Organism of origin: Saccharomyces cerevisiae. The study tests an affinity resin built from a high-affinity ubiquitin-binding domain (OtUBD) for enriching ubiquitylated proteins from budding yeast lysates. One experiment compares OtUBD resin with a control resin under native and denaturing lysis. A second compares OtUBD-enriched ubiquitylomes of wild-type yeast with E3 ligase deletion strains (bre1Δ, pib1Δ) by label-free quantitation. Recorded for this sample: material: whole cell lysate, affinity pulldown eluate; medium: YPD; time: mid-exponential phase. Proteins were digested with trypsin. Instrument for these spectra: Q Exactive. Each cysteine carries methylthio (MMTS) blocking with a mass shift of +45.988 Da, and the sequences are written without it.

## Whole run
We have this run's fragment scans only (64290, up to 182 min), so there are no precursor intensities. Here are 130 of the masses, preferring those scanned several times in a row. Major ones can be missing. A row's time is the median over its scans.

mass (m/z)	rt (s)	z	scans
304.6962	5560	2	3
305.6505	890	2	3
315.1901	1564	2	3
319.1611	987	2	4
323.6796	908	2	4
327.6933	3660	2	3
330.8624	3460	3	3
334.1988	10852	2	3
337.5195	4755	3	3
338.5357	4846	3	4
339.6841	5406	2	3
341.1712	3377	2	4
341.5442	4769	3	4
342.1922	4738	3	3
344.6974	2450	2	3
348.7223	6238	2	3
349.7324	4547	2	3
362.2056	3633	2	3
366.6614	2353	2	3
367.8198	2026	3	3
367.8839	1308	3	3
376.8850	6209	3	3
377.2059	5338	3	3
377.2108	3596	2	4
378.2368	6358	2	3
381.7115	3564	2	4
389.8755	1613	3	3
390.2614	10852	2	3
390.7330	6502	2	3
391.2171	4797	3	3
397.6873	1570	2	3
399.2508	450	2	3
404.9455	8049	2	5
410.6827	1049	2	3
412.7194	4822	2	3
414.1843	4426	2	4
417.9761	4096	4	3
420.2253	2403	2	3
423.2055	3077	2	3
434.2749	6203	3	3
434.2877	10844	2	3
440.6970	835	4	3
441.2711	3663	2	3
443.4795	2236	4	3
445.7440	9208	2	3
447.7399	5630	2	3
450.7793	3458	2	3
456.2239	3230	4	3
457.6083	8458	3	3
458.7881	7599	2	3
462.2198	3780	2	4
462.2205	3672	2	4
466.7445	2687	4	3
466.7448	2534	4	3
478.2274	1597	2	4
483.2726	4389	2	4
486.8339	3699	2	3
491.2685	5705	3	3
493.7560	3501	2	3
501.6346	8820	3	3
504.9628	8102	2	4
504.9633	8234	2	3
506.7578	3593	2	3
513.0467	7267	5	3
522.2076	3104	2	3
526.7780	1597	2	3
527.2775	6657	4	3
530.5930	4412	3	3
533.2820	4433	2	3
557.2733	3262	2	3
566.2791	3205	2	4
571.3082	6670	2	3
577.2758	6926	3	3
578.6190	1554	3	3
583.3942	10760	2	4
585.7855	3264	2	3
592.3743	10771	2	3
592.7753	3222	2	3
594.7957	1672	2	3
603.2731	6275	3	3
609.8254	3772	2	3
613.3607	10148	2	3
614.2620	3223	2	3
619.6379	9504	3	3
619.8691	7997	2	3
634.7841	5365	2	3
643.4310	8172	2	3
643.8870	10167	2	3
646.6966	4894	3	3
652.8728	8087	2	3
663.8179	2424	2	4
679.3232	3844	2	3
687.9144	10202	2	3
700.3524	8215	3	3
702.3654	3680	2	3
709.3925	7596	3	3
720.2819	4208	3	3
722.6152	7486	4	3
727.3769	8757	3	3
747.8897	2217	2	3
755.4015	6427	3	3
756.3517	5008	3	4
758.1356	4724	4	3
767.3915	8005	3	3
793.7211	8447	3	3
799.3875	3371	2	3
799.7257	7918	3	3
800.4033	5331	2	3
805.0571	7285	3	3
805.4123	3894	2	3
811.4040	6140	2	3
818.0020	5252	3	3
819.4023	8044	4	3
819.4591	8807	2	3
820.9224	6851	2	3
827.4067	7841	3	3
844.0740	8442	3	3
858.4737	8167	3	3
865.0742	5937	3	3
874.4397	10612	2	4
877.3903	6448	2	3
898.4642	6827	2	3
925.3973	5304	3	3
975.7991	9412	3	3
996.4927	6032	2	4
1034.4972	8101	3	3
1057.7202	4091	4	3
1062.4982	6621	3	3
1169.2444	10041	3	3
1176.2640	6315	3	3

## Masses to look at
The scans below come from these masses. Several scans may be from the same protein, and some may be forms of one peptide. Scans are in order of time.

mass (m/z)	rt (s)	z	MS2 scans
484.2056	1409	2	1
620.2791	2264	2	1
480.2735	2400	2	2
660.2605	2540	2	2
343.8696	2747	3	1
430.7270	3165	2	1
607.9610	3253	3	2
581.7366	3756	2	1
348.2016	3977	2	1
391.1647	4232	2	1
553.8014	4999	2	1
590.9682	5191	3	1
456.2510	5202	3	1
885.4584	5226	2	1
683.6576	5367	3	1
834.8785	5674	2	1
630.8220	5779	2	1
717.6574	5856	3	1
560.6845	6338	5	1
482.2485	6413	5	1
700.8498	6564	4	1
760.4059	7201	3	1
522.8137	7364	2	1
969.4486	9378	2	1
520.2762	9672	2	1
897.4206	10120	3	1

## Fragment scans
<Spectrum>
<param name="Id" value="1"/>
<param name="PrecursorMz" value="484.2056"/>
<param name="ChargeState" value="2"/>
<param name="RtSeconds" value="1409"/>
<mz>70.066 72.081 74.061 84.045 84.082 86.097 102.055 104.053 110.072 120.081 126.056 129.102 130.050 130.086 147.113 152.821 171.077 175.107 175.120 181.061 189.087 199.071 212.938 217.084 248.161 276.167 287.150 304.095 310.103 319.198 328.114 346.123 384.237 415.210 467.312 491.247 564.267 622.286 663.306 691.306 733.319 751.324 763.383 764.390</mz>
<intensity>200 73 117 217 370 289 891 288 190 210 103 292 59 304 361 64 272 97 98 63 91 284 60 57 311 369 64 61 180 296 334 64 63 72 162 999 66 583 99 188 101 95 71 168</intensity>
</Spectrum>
Ions assigned: 147.113 -> y1 | 248.161 -> y2 | 319.198 -> y3 | 491.247 -> y5 | 622.286 -> y6 | 751.324 -> y7 | 217.084 -> b2 | 346.123 -> b3 | 129.102 -> y1-H2O | 130.086 -> y1-NH3 | 733.319 -> y7-H2O | 199.071 -> b2-H2O | 328.114 -> b3-H2O | 102.055 -> a1 | 189.087 -> a2 | 304.095 -> MGD internal | 74.061 -> immonium T | 84.045 -> immonium E-H2O | 84.082 -> immonium K-NH3 | 104.053 -> immonium M
Possible sequences:
  ESEMGDATK [99%]

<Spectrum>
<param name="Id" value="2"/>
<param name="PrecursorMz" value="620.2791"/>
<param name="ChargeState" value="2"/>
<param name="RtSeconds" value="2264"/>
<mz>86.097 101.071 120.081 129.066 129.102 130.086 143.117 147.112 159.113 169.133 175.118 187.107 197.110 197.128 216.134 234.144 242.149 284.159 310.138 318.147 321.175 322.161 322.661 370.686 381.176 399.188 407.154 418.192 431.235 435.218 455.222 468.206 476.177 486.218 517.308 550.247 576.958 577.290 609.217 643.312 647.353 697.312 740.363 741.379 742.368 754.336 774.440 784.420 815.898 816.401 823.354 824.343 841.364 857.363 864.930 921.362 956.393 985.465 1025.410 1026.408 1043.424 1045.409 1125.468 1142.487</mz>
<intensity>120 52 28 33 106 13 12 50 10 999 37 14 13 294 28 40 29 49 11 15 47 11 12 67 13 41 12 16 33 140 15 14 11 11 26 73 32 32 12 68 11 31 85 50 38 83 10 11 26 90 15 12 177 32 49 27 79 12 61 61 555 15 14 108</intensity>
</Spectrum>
Ions assigned: 147.112 -> y1 | 234.144 -> y2 | 321.175 -> y3 | 435.218 -> y4 | 550.247 -> y5 | 697.312 -> y6 | 754.336 -> y7 | 841.364 -> y8 | 956.393 -> y9 | 1043.424 -> y10 | 1142.487 -> y11 | 197.128 -> b2 | 284.159 -> b3 | 399.188 -> b4 | 486.218 -> b5 | 129.102 -> y1-H2O | 130.086 -> y1-NH3 | 216.134 -> y2-H2O | 418.192 -> y4-NH3 | 823.354 -> y8-H2O | 824.343 -> y8-NH3 | 1025.410 -> y10-H2O | 1125.468 -> y11-NH3 | 381.176 -> b4-H2O | 468.206 -> b5-H2O | 169.133 -> a2 | 159.113 -> VS-CO internal | 187.107 -> VS internal | 407.154 -> DSGF internal | 120.081 -> immonium F | 1026.408 -> y10-H2O iso1
Possible sequences:
  PVSDSGFDNSSK [99%]

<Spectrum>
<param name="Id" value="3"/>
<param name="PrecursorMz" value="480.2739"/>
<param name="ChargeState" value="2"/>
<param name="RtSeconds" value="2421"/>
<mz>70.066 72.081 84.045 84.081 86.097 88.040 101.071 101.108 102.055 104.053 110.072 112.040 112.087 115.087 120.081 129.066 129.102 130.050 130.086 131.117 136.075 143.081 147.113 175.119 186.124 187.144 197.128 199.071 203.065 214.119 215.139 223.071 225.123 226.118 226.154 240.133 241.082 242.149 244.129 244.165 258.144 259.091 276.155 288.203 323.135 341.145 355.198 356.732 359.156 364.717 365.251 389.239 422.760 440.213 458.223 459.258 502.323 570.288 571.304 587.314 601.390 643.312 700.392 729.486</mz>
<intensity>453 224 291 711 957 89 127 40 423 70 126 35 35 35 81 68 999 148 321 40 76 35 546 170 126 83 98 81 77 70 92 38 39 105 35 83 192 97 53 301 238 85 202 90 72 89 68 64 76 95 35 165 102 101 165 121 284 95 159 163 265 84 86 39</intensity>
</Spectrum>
Ions assigned: 147.113 -> y1 | 276.155 -> y2 | 389.239 -> y3 | 502.323 -> y4 | 601.390 -> y5 | 729.486 -> y6 | 422.760 -> y7²⁺ | 359.156 -> b3 | 458.223 -> b4 | 571.304 -> b5 | 129.102 -> y1-H2O | 130.086 -> y1-NH3 | 258.144 -> y2-H2O | 356.732 -> y6-NH3²⁺ | 341.145 -> b3-H2O | 440.213 -> b4-H2O | 88.040 -> a1 | 203.065 -> a2 | 72.081 -> immonium V | 84.045 -> immonium E-H2O | 84.081 -> immonium K-NH3 | 86.097 -> immonium L/I | 101.108 -> immonium K | 102.055 -> immonium E
Possible sequences:
  DDKVIIEK [99%]

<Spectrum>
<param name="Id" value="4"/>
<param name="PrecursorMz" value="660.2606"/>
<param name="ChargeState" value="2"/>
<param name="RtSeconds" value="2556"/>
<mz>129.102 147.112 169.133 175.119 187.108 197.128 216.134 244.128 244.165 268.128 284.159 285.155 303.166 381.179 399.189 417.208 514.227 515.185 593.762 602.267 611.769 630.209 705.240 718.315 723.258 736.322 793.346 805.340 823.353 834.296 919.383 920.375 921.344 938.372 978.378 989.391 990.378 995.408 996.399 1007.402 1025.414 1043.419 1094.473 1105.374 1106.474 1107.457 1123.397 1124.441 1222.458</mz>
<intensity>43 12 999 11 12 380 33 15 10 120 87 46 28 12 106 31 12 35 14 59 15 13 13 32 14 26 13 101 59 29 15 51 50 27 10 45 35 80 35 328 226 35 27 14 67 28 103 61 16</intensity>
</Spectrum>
Compared with scan 2, the neutral mass is about 79.96 Da heavier. The peaks in common include that scan's b2, b3, b4 and y1. Shifted by that mass: that scan's y4 to 515.185, y5 to 630.209, y7 to 834.296, y8 to 921.344, y10 to 1123.397.
Ions assigned: 147.112 -> y1 | 515.185 -> y4 | 630.209 -> y5 | 834.296 -> y7 | 921.344 -> y8 | 1123.397 -> y10 | 1222.458 -> y11 | 197.128 -> b2 | 284.159 -> b3 | 399.189 -> b4 | 805.340 -> b8 | 919.383 -> b9 | 129.102 -> y1-H2O | 216.134 -> y2-H3PO4 | 303.166 -> y3-H3PO4 | 417.208 -> y4-H3PO4 | 736.322 -> y7-H3PO4 | 823.353 -> y8-H3PO4 | 938.372 -> y9-H3PO4 | 1025.414 -> y10-H3PO4 | 1105.374 -> y10-H2O | 381.179 -> b4-H2O | 989.391 -> b10-NH3 | 169.133 -> a2 | 187.108 -> VS internal
Possible sequences:
  PVSDSGFDNSS[Phospho]K [65%]
  PVSDSGFDNS[Phospho]SK [35%]

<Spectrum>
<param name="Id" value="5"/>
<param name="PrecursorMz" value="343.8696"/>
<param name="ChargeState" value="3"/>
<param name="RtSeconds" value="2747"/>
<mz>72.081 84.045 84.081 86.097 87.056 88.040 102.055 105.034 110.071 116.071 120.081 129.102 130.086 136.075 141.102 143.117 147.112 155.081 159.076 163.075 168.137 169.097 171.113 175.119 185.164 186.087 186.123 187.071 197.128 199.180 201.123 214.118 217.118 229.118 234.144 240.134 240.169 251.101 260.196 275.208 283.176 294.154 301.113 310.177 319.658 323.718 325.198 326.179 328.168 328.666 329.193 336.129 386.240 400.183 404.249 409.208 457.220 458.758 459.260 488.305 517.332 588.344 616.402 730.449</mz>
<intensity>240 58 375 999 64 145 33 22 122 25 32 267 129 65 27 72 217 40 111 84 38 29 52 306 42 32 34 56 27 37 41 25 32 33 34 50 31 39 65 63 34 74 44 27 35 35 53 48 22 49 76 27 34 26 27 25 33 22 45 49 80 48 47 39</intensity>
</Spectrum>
Ions assigned: 147.112 -> y1 | 275.208 -> y2 | 404.249 -> y3 | 517.332 -> y4 | 616.402 -> y5 | 730.449 -> y6 | 458.758 -> y8²⁺ | 229.118 -> b2 | 129.102 -> y1-H2O | 130.086 -> y1-NH3 | 386.240 -> y3-H2O | 201.123 -> a2 | 301.113 -> DAN internal | 400.183 -> DANV internal | 72.081 -> immonium V | 84.045 -> immonium E-H2O | 84.081 -> immonium K-NH3 | 86.097 -> immonium L/I | 87.056 -> immonium N | 88.040 -> immonium D | 102.055 -> immonium E
Possible sequences:
  IDANVIEKK [99%]

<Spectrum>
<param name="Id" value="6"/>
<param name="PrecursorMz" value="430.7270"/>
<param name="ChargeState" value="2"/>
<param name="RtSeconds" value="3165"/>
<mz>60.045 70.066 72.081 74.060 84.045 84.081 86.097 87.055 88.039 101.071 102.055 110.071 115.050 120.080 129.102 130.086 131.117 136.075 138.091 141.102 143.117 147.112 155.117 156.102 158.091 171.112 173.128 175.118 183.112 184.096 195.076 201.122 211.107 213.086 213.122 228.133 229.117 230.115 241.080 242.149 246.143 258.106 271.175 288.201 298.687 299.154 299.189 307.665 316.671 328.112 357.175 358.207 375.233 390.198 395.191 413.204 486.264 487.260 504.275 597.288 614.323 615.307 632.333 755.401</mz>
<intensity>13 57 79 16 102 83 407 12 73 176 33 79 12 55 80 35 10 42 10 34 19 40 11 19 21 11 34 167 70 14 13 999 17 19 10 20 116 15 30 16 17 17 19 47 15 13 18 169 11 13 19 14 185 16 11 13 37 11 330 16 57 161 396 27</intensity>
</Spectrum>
Ions assigned: 175.118 -> y1 | 288.201 -> y2 | 375.233 -> y3 | 504.275 -> y4 | 632.333 -> y5 | 316.671 -> y5²⁺ | 229.117 -> b2 | 357.175 -> b3 | 158.091 -> y1-NH3 | 271.175 -> y2-NH3 | 358.207 -> y3-NH3 | 486.264 -> y4-H2O | 614.323 -> y5-H2O | 615.307 -> y5-NH3 | 307.665 -> y5-H2O²⁺ | 211.107 -> b2-H2O | 88.039 -> a1 | 201.122 -> a2 | 242.149 -> LQ internal | 258.106 -> QE internal | 60.045 -> immonium S | 84.045 -> immonium E-H2O | 86.097 -> immonium L/I | 101.071 -> immonium Q | 102.055 -> immonium E
Possible sequences:
  DLQESLR [99%]

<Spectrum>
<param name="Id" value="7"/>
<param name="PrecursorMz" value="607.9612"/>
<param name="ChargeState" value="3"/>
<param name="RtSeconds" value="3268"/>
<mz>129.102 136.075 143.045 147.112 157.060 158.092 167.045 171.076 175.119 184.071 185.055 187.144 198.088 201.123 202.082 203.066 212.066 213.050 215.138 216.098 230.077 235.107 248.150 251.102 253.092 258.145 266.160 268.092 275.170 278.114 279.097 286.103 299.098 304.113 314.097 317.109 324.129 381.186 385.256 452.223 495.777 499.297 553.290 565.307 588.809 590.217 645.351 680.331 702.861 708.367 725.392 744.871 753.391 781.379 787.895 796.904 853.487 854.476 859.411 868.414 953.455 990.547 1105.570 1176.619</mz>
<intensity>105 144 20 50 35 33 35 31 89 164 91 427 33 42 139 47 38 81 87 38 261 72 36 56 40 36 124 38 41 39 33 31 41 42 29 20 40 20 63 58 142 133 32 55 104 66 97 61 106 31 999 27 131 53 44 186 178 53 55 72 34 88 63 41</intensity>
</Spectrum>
Ions assigned: 175.119 -> y1 | 385.256 -> y3 | 499.297 -> y4 | 725.392 -> y6 | 853.487 -> y7 | 990.547 -> y8 | 495.777 -> y8²⁺ | 1105.570 -> y9 | 553.290 -> y9²⁺ | 1176.619 -> y10 | 588.809 -> y10²⁺ | 645.351 -> y11²⁺ | 702.861 -> y12²⁺ | 753.391 -> y13²⁺ | 796.904 -> y14²⁺ | 230.077 -> b2 | 317.109 -> b3 | 158.092 -> y1-NH3 | 708.367 -> y6-NH3 | 744.871 -> y13-NH3²⁺ | 787.895 -> y14-H2O²⁺ | 212.066 -> b2-H2O | 213.050 -> b2-NH3 | 299.098 -> b3-H2O | 202.082 -> a2 | 185.055 -> DS-H2O internal | 203.066 -> DS internal | 253.092 -> DH internal | 266.160 -> HK internal | 286.103 -> DST-H2O internal | 304.113 -> DST internal | 324.129 -> ADH internal | 381.186 -> DHK internal | 452.223 -> ADHK internal
Possible sequences:
  NDSTDLADHKPENPIR [99%]

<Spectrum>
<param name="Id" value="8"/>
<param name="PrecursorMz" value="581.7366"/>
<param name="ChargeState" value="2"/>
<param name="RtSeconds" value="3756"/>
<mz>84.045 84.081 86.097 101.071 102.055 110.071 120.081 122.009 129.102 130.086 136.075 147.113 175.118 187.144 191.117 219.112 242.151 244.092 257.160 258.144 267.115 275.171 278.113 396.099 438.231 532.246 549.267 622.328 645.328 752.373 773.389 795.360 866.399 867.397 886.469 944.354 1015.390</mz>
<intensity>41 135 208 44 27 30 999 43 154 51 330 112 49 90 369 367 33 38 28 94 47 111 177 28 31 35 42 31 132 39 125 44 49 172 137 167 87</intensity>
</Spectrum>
Ions assigned: 147.113 -> y1 | 275.171 -> y2 | 438.231 -> y3 | 795.360 -> y6 | 944.354 -> y7 | 1015.390 -> y8 | 219.112 -> b2 | 129.102 -> y1-H2O | 130.086 -> y1-NH3 | 257.160 -> y2-H2O | 258.144 -> y2-NH3 | 549.267 -> y4-NH3 | 191.117 -> a2 | 244.092 -> DQ internal | 84.045 -> immonium Q-NH3 | 84.081 -> immonium K-NH3 | 101.071 -> immonium Q | 120.081 -> immonium F | 136.075 -> immonium Y
Possible sequences:
  FACNDQYQK [99%]

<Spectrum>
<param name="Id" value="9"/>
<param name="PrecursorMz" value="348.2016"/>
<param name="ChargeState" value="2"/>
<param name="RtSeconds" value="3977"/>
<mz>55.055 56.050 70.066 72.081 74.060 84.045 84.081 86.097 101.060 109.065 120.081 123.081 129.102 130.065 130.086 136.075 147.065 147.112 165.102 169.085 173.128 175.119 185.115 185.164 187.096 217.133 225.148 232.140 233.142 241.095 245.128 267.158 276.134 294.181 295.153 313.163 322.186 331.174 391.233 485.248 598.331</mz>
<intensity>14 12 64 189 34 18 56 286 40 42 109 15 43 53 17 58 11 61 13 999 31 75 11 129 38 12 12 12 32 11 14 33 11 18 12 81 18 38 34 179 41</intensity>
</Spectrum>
Ions assigned: nothing assigned
Possible sequences: no peptide assigned

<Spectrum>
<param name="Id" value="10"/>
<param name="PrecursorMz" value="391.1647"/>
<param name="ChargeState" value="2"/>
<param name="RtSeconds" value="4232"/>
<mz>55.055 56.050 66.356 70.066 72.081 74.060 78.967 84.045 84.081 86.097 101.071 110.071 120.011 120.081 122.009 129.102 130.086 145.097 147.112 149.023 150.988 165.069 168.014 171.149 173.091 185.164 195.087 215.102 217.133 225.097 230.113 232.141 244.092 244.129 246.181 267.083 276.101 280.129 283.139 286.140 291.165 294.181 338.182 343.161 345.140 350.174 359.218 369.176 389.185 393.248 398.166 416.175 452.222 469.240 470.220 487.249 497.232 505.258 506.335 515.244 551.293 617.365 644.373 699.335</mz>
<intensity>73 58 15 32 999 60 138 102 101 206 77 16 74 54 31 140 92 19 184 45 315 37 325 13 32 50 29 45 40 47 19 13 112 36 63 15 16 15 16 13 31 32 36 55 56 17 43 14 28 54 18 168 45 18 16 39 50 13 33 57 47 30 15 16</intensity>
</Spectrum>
Ions assigned: 168.014 -> y1 | 267.083 -> y2 | 173.091 -> b2 | 416.175 -> b4 | 515.244 -> b5 | 283.139 -> b3-H2O | 398.166 -> b4-H2O | 497.232 -> b5-H2O | 145.097 -> a2 | 487.249 -> a5 | 343.161 -> QDV internal | 345.140 -> TQD internal | 72.081 -> immonium V | 74.060 -> immonium T | 84.045 -> immonium Q-NH3 | 101.071 -> immonium Q
Possible sequences:
  ATQDVVC [90%]

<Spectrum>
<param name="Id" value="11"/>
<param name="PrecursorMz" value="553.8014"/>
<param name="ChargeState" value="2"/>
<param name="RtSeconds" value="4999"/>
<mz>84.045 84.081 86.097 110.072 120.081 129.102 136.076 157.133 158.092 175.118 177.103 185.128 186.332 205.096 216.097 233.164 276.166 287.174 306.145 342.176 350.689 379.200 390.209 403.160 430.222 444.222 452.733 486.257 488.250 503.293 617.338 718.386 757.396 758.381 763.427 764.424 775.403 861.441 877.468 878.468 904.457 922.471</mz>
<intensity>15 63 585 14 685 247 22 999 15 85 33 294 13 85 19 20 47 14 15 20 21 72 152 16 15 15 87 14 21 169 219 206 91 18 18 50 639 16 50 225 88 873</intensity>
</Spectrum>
Ions assigned: 175.118 -> y1 | 276.166 -> y2 | 390.209 -> y3 | 503.293 -> y4 | 617.338 -> y5 | 718.386 -> y6 | 775.403 -> y7 | 922.471 -> y8 | 185.128 -> b2 | 158.092 -> y1-NH3 | 350.689 -> y6-H2O²⁺ | 757.396 -> y7-H2O | 758.381 -> y7-NH3 | 379.200 -> y7-H2O²⁺ | 904.457 -> y8-H2O | 452.733 -> y8-H2O²⁺ | 157.133 -> a2 | 177.103 -> FG-CO internal | 205.096 -> FG internal | 216.097 -> TN internal | 306.145 -> FGT internal | 342.176 -> NLN internal | 86.097 -> immonium L/I | 120.081 -> immonium F
Possible sequences:
  AIFGTNLNTR [99%]

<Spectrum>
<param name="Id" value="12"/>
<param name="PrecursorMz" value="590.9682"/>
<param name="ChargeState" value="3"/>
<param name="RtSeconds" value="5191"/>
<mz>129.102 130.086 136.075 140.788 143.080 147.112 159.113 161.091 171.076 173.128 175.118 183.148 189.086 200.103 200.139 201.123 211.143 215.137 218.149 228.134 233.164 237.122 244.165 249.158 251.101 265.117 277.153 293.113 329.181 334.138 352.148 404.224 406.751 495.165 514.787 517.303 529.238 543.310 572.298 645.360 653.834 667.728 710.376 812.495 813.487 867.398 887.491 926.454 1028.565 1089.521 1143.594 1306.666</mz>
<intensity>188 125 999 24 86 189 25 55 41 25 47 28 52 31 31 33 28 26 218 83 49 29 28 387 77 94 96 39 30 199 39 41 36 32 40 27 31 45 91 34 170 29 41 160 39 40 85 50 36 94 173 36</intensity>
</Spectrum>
Ions assigned: 147.112 -> y1 | 218.149 -> y2 | 543.310 -> y5 | 812.495 -> y7 | 406.751 -> y7²⁺ | 1028.565 -> y9 | 514.787 -> y9²⁺ | 1143.594 -> y10 | 572.298 -> y10²⁺ | 1306.666 -> y11 | 653.834 -> y11²⁺ | 710.376 -> y12²⁺ | 189.086 -> b2 | 352.148 -> b3 | 129.102 -> y1-H2O | 130.086 -> y1-NH3 | 200.139 -> y2-H2O | 201.123 -> y2-NH3 | 329.181 -> y3-H2O | 171.076 -> b2-H2O | 334.138 -> b3-H2O | 161.091 -> a2 | 237.122 -> TY-CO internal | 249.158 -> YL-CO internal | 265.117 -> TY internal | 277.153 -> YL internal | 136.075 -> immonium Y
Possible sequences:
  STYLYN[Deamidated]TDLRPVEAK [99%]

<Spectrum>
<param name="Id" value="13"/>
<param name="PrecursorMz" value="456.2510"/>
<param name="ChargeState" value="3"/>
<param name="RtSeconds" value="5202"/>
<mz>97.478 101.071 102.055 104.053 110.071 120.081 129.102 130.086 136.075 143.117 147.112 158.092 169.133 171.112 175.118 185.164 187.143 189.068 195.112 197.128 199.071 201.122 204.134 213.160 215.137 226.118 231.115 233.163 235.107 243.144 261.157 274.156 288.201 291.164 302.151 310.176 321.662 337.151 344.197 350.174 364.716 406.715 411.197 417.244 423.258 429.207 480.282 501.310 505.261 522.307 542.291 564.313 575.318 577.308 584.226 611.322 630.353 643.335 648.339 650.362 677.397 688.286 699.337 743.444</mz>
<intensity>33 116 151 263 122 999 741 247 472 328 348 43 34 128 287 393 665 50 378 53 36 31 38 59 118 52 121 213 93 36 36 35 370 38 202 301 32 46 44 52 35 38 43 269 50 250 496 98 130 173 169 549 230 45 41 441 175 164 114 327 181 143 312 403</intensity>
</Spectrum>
Ions assigned: 147.112 -> y1 | 310.176 -> y2 | 423.258 -> y3 | 480.282 -> y4 | 611.322 -> y5 | 215.137 -> b2 | 643.335 -> b6 | 129.102 -> y1-H2O | 130.086 -> y1-NH3 | 197.128 -> b2-H2O | 187.143 -> a2 | 302.151 -> GIM internal | 429.207 -> KNEG internal | 102.055 -> immonium E | 104.053 -> immonium M | 136.075 -> immonium Y
Possible sequences:
  TIKNEGIMGLYK [99%]
Apparently also in the isolation window: NKNDSELFELR/3 at m/z 455.56, with 175.118 -> y1 | 243.144 -> b2 | 288.201 -> y2 | 417.244 -> y3 | 564.313 -> y4 | 677.397 -> y5 | 688.286 -> b6

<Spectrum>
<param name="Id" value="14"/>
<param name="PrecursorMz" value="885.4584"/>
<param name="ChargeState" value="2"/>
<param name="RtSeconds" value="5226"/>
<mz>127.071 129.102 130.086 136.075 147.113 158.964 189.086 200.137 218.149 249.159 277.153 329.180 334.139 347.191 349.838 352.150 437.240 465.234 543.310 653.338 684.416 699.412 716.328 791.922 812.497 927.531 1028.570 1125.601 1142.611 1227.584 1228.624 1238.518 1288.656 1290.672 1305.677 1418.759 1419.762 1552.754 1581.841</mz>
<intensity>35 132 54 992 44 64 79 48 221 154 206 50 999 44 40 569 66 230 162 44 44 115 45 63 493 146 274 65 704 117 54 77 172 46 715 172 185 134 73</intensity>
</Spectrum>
Compared with scan 12, the neutral mass is about 0.98 Da lighter. Recurring here: that scan's b2, b3, y1, y2, y5, y7 and y9. Moved by the same mass, divided by the ion's charge: that scan's y10 to 1142.611, y11 to 1305.677, y11²⁺ to 653.338.
Ions assigned: 147.113 -> y1 | 218.149 -> y2 | 347.191 -> y3 | 543.310 -> y5 | 699.412 -> y6 | 812.497 -> y7 | 927.531 -> y8 | 1028.570 -> y9 | 1142.611 -> y10 | 1305.677 -> y11 | 653.338 -> y11²⁺ | 1418.759 -> y12 | 1581.841 -> y13 | 189.086 -> b2 | 352.150 -> b3 | 465.234 -> b4 | 1227.584 -> b10 | 1552.754 -> b13 | 129.102 -> y1-H2O | 130.086 -> y1-NH3 | 200.137 -> y2-H2O | 329.180 -> y3-H2O | 1288.656 -> y11-NH3 | 334.139 -> b3-H2O | 437.240 -> a4 | 249.159 -> YL-CO internal | 277.153 -> YL internal | 136.075 -> immonium Y | 1419.762 -> y12 iso1
Possible sequences:
  STYLYNTDLRPVEAK [99%]

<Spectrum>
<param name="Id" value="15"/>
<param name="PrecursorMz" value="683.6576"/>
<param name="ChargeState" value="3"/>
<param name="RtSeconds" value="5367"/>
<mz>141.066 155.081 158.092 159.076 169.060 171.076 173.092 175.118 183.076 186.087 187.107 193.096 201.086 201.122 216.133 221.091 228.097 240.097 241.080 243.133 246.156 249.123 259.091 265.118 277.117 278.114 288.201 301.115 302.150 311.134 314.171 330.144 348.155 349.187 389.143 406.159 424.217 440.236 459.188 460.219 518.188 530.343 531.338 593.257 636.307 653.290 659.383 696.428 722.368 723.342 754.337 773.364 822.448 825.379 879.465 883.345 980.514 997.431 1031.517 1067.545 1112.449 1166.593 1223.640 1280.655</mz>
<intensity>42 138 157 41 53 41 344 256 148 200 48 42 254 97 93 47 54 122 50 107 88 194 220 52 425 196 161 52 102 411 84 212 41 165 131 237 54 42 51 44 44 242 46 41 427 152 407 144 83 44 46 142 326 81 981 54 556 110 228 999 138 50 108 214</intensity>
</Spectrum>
Ions assigned: 175.118 -> y1 | 288.201 -> y2 | 530.343 -> y3 | 659.383 -> y4 | 822.448 -> y5 | 879.465 -> y6 | 440.236 -> y6²⁺ | 980.514 -> y7 | 1067.545 -> y8 | 1223.640 -> y10 | 1280.655 -> y11 | 722.368 -> y12²⁺ | 201.086 -> b2 | 348.155 -> b3 | 883.345 -> b8 | 158.092 -> y1-NH3 | 183.076 -> b2-H2O | 330.144 -> b3-H2O | 459.188 -> b4-H2O | 173.092 -> a2 | 141.066 -> TG-H2O internal | 159.076 -> TG internal | 187.107 -> VS internal | 193.096 -> YG-CO internal | 221.091 -> YG internal | 241.080 -> EE-H2O internal | 249.123 -> FE-CO internal | 259.091 -> EE internal | 277.117 -> FE internal | 278.114 -> YGG internal | 406.159 -> FEE internal
Possible sequences:
  EAFEEYGGVSTGYEK[GG]IR [90%]

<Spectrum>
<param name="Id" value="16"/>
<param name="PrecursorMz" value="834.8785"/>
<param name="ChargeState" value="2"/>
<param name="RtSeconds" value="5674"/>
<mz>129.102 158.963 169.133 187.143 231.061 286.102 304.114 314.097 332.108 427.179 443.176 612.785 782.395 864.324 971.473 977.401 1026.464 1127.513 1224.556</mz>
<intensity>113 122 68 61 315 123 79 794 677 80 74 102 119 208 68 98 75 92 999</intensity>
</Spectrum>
Ions assigned: 782.395 -> y6 | 1026.464 -> y8 | 1127.513 -> y9 | 1224.556 -> y10 | 612.785 -> y10²⁺ | 231.061 -> b2 | 332.108 -> b3 | 129.102 -> y1-H2O | 314.097 -> b3-H2O | 427.179 -> b4-H2O | 304.114 -> a3 | 443.176 -> PTED internal
Possible sequences:
  DDTIPTEDYEEITK [90%]

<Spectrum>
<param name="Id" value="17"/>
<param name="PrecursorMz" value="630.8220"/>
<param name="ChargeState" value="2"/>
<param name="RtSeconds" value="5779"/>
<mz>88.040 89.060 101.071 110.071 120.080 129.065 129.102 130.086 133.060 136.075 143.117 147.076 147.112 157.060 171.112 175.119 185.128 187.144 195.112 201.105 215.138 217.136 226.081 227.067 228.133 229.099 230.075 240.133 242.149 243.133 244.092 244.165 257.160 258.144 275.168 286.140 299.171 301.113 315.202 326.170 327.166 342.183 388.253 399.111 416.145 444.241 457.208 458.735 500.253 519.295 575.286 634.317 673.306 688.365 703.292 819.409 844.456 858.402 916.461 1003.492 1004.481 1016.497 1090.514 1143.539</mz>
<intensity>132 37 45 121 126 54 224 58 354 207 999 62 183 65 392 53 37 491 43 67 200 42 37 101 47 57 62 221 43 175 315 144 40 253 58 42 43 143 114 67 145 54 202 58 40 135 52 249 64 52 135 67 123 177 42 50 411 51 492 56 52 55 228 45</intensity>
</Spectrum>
Ions assigned: 147.112 -> y1 | 244.165 -> y2 | 315.202 -> y3 | 444.241 -> y4 | 575.286 -> y5 | 688.365 -> y6 | 819.409 -> y7 | 916.461 -> y8 | 458.735 -> y8²⁺ | 1003.492 -> y9 | 1090.514 -> y10 | 171.112 -> b2 | 258.144 -> b3 | 129.102 -> y1-H2O | 130.086 -> y1-NH3 | 240.133 -> b3-H2O | 327.166 -> b4-H2O | 143.117 -> a2 | 201.105 -> PM-CO internal | 229.099 -> PM internal | 342.183 -> PML internal | 673.306 -> PMLMEA internal
Possible sequences:
  GISSPMLMEAPK [99%]

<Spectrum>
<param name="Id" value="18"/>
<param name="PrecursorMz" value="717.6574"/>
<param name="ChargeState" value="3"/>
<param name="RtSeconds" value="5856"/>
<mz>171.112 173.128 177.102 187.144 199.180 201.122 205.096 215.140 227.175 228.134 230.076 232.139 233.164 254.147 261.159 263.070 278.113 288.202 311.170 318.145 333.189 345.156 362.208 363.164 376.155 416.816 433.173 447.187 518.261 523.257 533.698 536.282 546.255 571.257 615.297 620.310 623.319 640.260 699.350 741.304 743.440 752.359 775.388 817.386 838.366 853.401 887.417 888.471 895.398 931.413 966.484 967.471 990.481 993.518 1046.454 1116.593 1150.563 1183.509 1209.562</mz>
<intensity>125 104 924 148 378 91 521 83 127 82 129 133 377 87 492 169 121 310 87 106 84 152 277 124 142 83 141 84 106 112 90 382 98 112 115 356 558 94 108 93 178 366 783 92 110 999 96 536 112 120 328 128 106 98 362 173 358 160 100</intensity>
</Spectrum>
Ions assigned: 232.139 -> y2 | 333.189 -> y3 | 817.386 -> y7 | 931.413 -> y8 | 1046.454 -> y9 | 1183.509 -> y10 | 838.366 -> y14²⁺ | 205.096 -> b2 | 363.164 -> b4 | 345.156 -> b4-H2O | 177.102 -> a2
Possible sequences:
  GFASIYNTNHDNSSYFTGR [99%]
Apparently also in the isolation window: FLTPENANNPSITESPYTR/3 at m/z 717.68, with 261.159 -> b2 | 362.208 -> b3 | 536.282 -> y4 | 752.359 -> y6 | 853.401 -> y7 | 887.417 -> b8 | 966.484 -> y8 | 1150.563 -> y10

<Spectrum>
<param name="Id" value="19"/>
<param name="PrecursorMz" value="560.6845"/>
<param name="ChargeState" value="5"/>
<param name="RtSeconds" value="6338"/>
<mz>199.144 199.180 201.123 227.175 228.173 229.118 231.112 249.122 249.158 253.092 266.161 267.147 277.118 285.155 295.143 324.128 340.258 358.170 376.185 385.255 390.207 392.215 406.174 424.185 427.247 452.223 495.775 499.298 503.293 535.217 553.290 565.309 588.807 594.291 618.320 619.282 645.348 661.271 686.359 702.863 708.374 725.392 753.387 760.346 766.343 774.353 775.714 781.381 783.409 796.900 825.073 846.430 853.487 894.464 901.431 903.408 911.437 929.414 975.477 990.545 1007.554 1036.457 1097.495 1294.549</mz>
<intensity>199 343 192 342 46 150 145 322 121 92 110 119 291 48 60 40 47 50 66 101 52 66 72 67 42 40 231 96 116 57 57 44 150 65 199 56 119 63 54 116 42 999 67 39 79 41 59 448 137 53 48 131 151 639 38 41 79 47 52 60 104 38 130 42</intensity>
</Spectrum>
Against scan 7, the neutral mass is about 977.52 Da heavier. The peaks in common include that scan's y8, y8²⁺, y9²⁺, y10²⁺, y11²⁺, y12²⁺, y13²⁺ and y14²⁺.
Ions assigned: 385.255 -> y3 | 499.298 -> y4 | 725.392 -> y6 | 853.487 -> y7 | 427.247 -> y7²⁺ | 990.545 -> y8 | 495.775 -> y8²⁺ | 553.290 -> y9²⁺ | 588.807 -> y10²⁺ | 645.348 -> y11²⁺ | 702.863 -> y12²⁺ | 753.387 -> y13²⁺ | 796.900 -> y14²⁺ | 911.437 -> y16²⁺ | 975.477 -> y17²⁺ | 775.714 -> y20³⁺ | 199.144 -> b2 | 324.128 -> ADH internal | 358.170 -> KND internal | 376.185 -> VEF internal | 406.174 -> EFF-H2O internal | 424.185 -> EFF internal | 452.223 -> ADHK internal
Possible sequences:
  VVEFFEVKNDSTDLADHKPENPIR [99%]

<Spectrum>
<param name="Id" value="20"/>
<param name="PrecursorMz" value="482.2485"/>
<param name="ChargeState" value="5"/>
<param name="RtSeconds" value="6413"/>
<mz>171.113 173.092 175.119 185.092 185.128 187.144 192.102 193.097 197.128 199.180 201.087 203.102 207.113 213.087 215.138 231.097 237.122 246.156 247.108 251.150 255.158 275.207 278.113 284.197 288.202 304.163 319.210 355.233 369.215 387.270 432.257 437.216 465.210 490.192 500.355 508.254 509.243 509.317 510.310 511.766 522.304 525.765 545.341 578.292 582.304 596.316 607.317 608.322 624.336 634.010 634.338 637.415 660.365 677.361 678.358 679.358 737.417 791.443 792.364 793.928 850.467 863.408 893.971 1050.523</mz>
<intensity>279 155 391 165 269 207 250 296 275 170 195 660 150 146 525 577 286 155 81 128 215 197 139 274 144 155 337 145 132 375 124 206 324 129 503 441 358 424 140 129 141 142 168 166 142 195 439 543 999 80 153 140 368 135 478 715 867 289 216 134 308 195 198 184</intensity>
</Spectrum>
Ions assigned: 275.207 -> y2 | 255.158 -> y4²⁺ | 624.336 -> y5 | 737.417 -> y6 | 369.215 -> y6²⁺ | 793.928 -> y13²⁺ | 893.971 -> y15²⁺ | 596.316 -> y15³⁺ | 634.010 -> y16³⁺ | 278.113 -> b3 | 246.156 -> y4-H2O²⁺ | 490.192 -> b5-H2O
Possible sequences:
  GGYTEIAELHKNDELLDSFKK [90%]

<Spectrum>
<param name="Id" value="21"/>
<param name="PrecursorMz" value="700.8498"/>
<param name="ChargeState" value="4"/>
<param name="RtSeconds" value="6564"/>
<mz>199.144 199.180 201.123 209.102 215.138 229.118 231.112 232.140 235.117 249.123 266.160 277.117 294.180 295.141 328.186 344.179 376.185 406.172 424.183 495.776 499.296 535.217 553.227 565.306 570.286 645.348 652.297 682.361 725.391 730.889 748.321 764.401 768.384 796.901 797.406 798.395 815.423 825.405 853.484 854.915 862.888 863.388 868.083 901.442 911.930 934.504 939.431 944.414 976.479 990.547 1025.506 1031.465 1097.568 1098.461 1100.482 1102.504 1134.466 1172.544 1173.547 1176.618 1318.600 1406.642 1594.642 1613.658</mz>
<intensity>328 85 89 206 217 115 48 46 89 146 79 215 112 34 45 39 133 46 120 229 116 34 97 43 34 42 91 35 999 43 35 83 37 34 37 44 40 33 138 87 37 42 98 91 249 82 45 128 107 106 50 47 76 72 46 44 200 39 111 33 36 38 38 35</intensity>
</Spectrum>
Compared with scan 19, this peptide measures about 0.98 Da heavier. Shared peaks include that scan's b2, y4, y6, y7, y8, y8²⁺, y11²⁺ and y14²⁺. Shifted by that mass, divided by the ion's charge: that scan's y16²⁺ to 911.930.
Ions assigned: 499.296 -> y4 | 725.391 -> y6 | 853.484 -> y7 | 990.547 -> y8 | 495.776 -> y8²⁺ | 1176.618 -> y10 | 645.348 -> y11²⁺ | 796.901 -> y14²⁺ | 911.930 -> y16²⁺ | 1025.506 -> y18²⁺ | 868.083 -> y22³⁺ | 199.144 -> b2 | 328.186 -> b3 | 376.185 -> VEF internal | 406.172 -> EFF-H2O internal | 424.183 -> EFF internal | 553.227 -> EFFE internal | 797.406 -> y14²⁺ iso1
Possible sequences:
  VVEFFEVKN[Deamidated]DSTDLADHKPENPIR [75%]

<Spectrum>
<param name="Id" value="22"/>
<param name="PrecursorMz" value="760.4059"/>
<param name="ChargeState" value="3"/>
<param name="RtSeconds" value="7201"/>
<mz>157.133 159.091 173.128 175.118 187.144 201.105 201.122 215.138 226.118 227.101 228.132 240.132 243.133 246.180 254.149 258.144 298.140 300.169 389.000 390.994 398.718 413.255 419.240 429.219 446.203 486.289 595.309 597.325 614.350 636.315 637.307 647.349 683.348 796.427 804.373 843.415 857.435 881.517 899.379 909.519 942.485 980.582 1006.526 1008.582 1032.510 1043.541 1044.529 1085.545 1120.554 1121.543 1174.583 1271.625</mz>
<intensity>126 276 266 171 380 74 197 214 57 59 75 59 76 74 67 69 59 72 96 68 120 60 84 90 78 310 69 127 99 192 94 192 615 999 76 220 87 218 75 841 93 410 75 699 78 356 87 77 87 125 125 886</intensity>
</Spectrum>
Ions assigned: 486.289 -> y4 | 614.350 -> y5 | 843.415 -> y7 | 942.485 -> y8 | 1043.541 -> y9 | 1174.583 -> y10 | 1271.625 -> y11 | 636.315 -> y11²⁺ | 683.348 -> b7 | 796.427 -> b8 | 398.718 -> b8²⁺ | 909.519 -> b9 | 1008.582 -> b10 | 258.144 -> y2-H2O | 597.325 -> y5-NH3 | 226.118 -> b4-NH3²⁺ | 298.140 -> b6-NH3²⁺ | 881.517 -> a9 | 980.582 -> a10 | 173.128 -> TV-CO internal | 201.122 -> TV internal | 215.138 -> IE-CO internal | 243.133 -> IE internal | 446.203 -> MTVN internal
Possible sequences:
  RDPVSGAILVPMTVNDQPIEK [99%]

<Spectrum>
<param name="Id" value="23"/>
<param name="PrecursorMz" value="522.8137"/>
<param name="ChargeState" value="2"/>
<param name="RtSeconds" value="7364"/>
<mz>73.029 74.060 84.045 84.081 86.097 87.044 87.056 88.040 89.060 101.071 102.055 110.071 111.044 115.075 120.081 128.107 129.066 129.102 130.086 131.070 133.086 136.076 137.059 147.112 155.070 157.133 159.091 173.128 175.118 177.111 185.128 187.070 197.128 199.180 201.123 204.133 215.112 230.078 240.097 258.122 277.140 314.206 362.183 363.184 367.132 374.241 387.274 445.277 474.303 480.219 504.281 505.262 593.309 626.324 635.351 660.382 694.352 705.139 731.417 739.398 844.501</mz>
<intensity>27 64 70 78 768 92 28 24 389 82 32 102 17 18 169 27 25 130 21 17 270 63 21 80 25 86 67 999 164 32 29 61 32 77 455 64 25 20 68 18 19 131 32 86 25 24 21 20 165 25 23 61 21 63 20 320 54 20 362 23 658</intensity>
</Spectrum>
Ions assigned: 175.118 -> y1 | 387.274 -> y3 | 474.303 -> y4 | 660.382 -> y5 | 731.417 -> y6 | 844.501 -> y7 | 201.123 -> b2 | 314.206 -> b3 | 74.060 -> a1 | 173.128 -> a2 | 157.133 -> LA-CO internal | 185.128 -> LA internal | 258.122 -> AW internal | 86.097 -> immonium L/I | 159.091 -> immonium W
Possible sequences:
  TVLAWSVIR [99%]

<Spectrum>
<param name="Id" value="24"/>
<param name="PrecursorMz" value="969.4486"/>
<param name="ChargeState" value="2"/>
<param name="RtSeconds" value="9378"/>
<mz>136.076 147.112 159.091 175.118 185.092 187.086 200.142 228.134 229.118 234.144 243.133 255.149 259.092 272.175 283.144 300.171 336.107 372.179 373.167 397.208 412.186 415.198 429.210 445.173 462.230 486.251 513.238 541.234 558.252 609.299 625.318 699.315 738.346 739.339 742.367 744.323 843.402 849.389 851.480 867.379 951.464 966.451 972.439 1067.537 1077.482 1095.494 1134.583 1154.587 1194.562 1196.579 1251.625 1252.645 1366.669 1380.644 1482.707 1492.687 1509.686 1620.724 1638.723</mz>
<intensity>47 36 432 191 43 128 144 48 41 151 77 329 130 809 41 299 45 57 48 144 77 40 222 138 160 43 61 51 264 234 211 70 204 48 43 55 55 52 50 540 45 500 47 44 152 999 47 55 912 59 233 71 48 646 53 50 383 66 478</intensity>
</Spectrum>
Ions assigned: 175.118 -> y1 | 462.230 -> y4 | 609.299 -> y5 | 738.346 -> y6 | 867.379 -> y7 | 966.451 -> y8 | 1095.494 -> y9 | 1194.562 -> y10 | 1380.644 -> y11 | 1509.686 -> y12 | 1638.723 -> y13 | 300.171 -> b2 | 429.210 -> b3 | 558.252 -> b4 | 843.402 -> b6 | 972.439 -> b7 | 1077.482 -> y9-H2O | 1620.724 -> y13-H2O | 272.175 -> a2 | 229.118 -> VE internal | 243.133 -> LE internal | 259.092 -> EE internal | 372.179 -> LEE internal | 415.198 -> EWV internal | 445.173 -> EEW internal | 159.091 -> immonium W
Possible sequences:
  WLEEWVEVEEFGTER [99%]

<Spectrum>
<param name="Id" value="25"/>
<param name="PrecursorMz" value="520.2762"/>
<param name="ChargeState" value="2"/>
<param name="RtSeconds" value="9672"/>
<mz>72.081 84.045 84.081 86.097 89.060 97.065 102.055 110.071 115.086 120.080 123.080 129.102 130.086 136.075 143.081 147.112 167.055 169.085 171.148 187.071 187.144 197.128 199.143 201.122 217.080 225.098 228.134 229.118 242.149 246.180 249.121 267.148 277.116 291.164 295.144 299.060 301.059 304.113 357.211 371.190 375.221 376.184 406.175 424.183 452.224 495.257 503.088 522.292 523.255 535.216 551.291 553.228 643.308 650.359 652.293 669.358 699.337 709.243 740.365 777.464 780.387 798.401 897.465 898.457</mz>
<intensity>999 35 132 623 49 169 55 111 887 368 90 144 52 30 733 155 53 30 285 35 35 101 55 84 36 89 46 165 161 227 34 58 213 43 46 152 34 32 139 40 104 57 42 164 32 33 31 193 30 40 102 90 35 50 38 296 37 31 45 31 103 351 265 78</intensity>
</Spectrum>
Ions assigned: 147.112 -> y1 | 246.180 -> y2 | 375.221 -> y3 | 522.292 -> y4 | 669.358 -> y5 | 798.401 -> y6 | 897.465 -> y7 | 143.081 -> b1 | 242.149 -> b2 | 371.190 -> b3 | 129.102 -> y1-H2O | 130.086 -> y1-NH3 | 357.211 -> y3-H2O | 780.387 -> y6-H2O | 115.086 -> a1 | 201.122 -> VE-CO internal | 229.118 -> VE internal | 249.121 -> EF-CO internal | 267.148 -> FF-CO internal | 277.116 -> EF internal | 295.144 -> FF internal | 376.184 -> VEF internal | 406.175 -> EFF-H2O internal | 424.183 -> EFF internal | 523.255 -> VEFF internal | 553.228 -> EFFE internal | 72.081 -> immonium V | 84.045 -> immonium E-H2O | 84.081 -> immonium K-NH3 | 102.055 -> immonium E | 120.080 -> immonium F
Possible sequences:
  [Carbamyl]-VVEFFEVK [85%]

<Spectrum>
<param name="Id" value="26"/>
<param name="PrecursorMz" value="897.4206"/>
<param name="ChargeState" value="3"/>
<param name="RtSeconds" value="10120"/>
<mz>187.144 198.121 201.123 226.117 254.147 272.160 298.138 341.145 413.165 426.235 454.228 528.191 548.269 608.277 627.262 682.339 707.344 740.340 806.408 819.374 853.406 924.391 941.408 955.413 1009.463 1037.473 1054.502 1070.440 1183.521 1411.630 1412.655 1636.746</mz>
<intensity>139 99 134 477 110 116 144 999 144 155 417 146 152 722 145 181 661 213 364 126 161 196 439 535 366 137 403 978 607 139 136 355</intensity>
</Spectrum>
Ions assigned: 608.277 -> y5 | 707.344 -> y6 | 806.408 -> y7 | 955.413 -> y8 | 1070.440 -> y9 | 1183.521 -> y10 | 1411.630 -> y12 | 1636.746 -> y14 | 941.408 -> b9 | 1054.502 -> b10 | 924.391 -> b9-NH3 | 1037.473 -> b10-NH3 | 198.121 -> PQ-CO internal | 201.123 -> VT internal | 226.117 -> PQ internal | 298.138 -> PAE internal | 341.145 -> PQD internal | 413.165 -> PAED internal | 454.228 -> IPQD internal | 528.191 -> PAEDD internal | 627.262 -> PAEDDV internal | 682.339 -> PQDILD internal
Possible sequences:
  NSPAEDDVIIPQDILDCVVTNSMR [90%]

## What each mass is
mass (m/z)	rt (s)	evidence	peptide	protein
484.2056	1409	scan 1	ESEMGDATK	FUI1
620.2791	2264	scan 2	PVSDSGFDNSSK	FUI1
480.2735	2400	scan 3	DDKVIIEK	CDC42
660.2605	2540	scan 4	PVSDSGFDNSS[Phospho]K (site uncertain)	FUI1
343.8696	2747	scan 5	IDANVIEKK	FUI1
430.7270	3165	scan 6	DLQESLR	FUI1
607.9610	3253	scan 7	NDSTDLADHKPENPIR	FUI1
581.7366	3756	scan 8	FACNDQYQK	ODC2
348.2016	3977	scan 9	unknown	-
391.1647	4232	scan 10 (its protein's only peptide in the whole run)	ATQDVVC	VMA3 (rests on one peptide)
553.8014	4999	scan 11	AIFGTNLNTR	FUI1
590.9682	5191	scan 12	STYLYN[Deamidated]TDLRPVEAK	FUI1
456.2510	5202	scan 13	TIKNEGIMGLYK	ODC2
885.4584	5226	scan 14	STYLYNTDLRPVEAK	FUI1
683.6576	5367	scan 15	EAFEEYGGVSTGYEK[GG]IR	FUI1
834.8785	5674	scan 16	DDTIPTEDYEEITK	FUI1
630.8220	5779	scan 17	GISSPMLMEAPK	ODC2
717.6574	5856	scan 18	GFASIYNTNHDNSSYFTGR	YHL008C
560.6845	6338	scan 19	VVEFFEVKNDSTDLADHKPENPIR	FUI1
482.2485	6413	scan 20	GGYTEIAELHKNDELLDSFKK	GRX7
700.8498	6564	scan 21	VVEFFEVKN[Deamidated]DSTDLADHKPENPIR (uncertain)	FUI1, if the peptide is right
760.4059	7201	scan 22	RDPVSGAILVPMTVNDQPIEK	NUP85
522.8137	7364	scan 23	TVLAWSVIR	FUI1
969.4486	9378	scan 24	WLEEWVEVEEFGTER	FUI1
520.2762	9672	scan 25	[Carbamyl]-VVEFFEVK	FUI1
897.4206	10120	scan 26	NSPAEDDVIIPQDILDCVVTNSMR	NUP85

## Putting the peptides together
- Scans 1, 2, 4, 5, 6, 7, 11, 12, 14, 15, 16, 19, 23, 24 and 25: 13 peptides of Uridine permease (FUI1, P38196). These scans cover residues 2-13, 17-39, 44-52, 75-98, 102-123, 236-245, 326-334 and 606-637 of its 639 residues. Scan 21 may belong here too.
- Scans 8, 13 and 17: 3 peptides of Mitochondrial 2-oxodicarboxylate carrier 2 (ODC2, Q99297). These scans cover residues 81-92, 97-105 and 163-174 of its 307 residues.
- Scans 22 and 26: 2 peptides of Nucleoporin NUP85 (NUP85, P46673). These scans cover residues 40-60 and 598-621 of its 744 residues.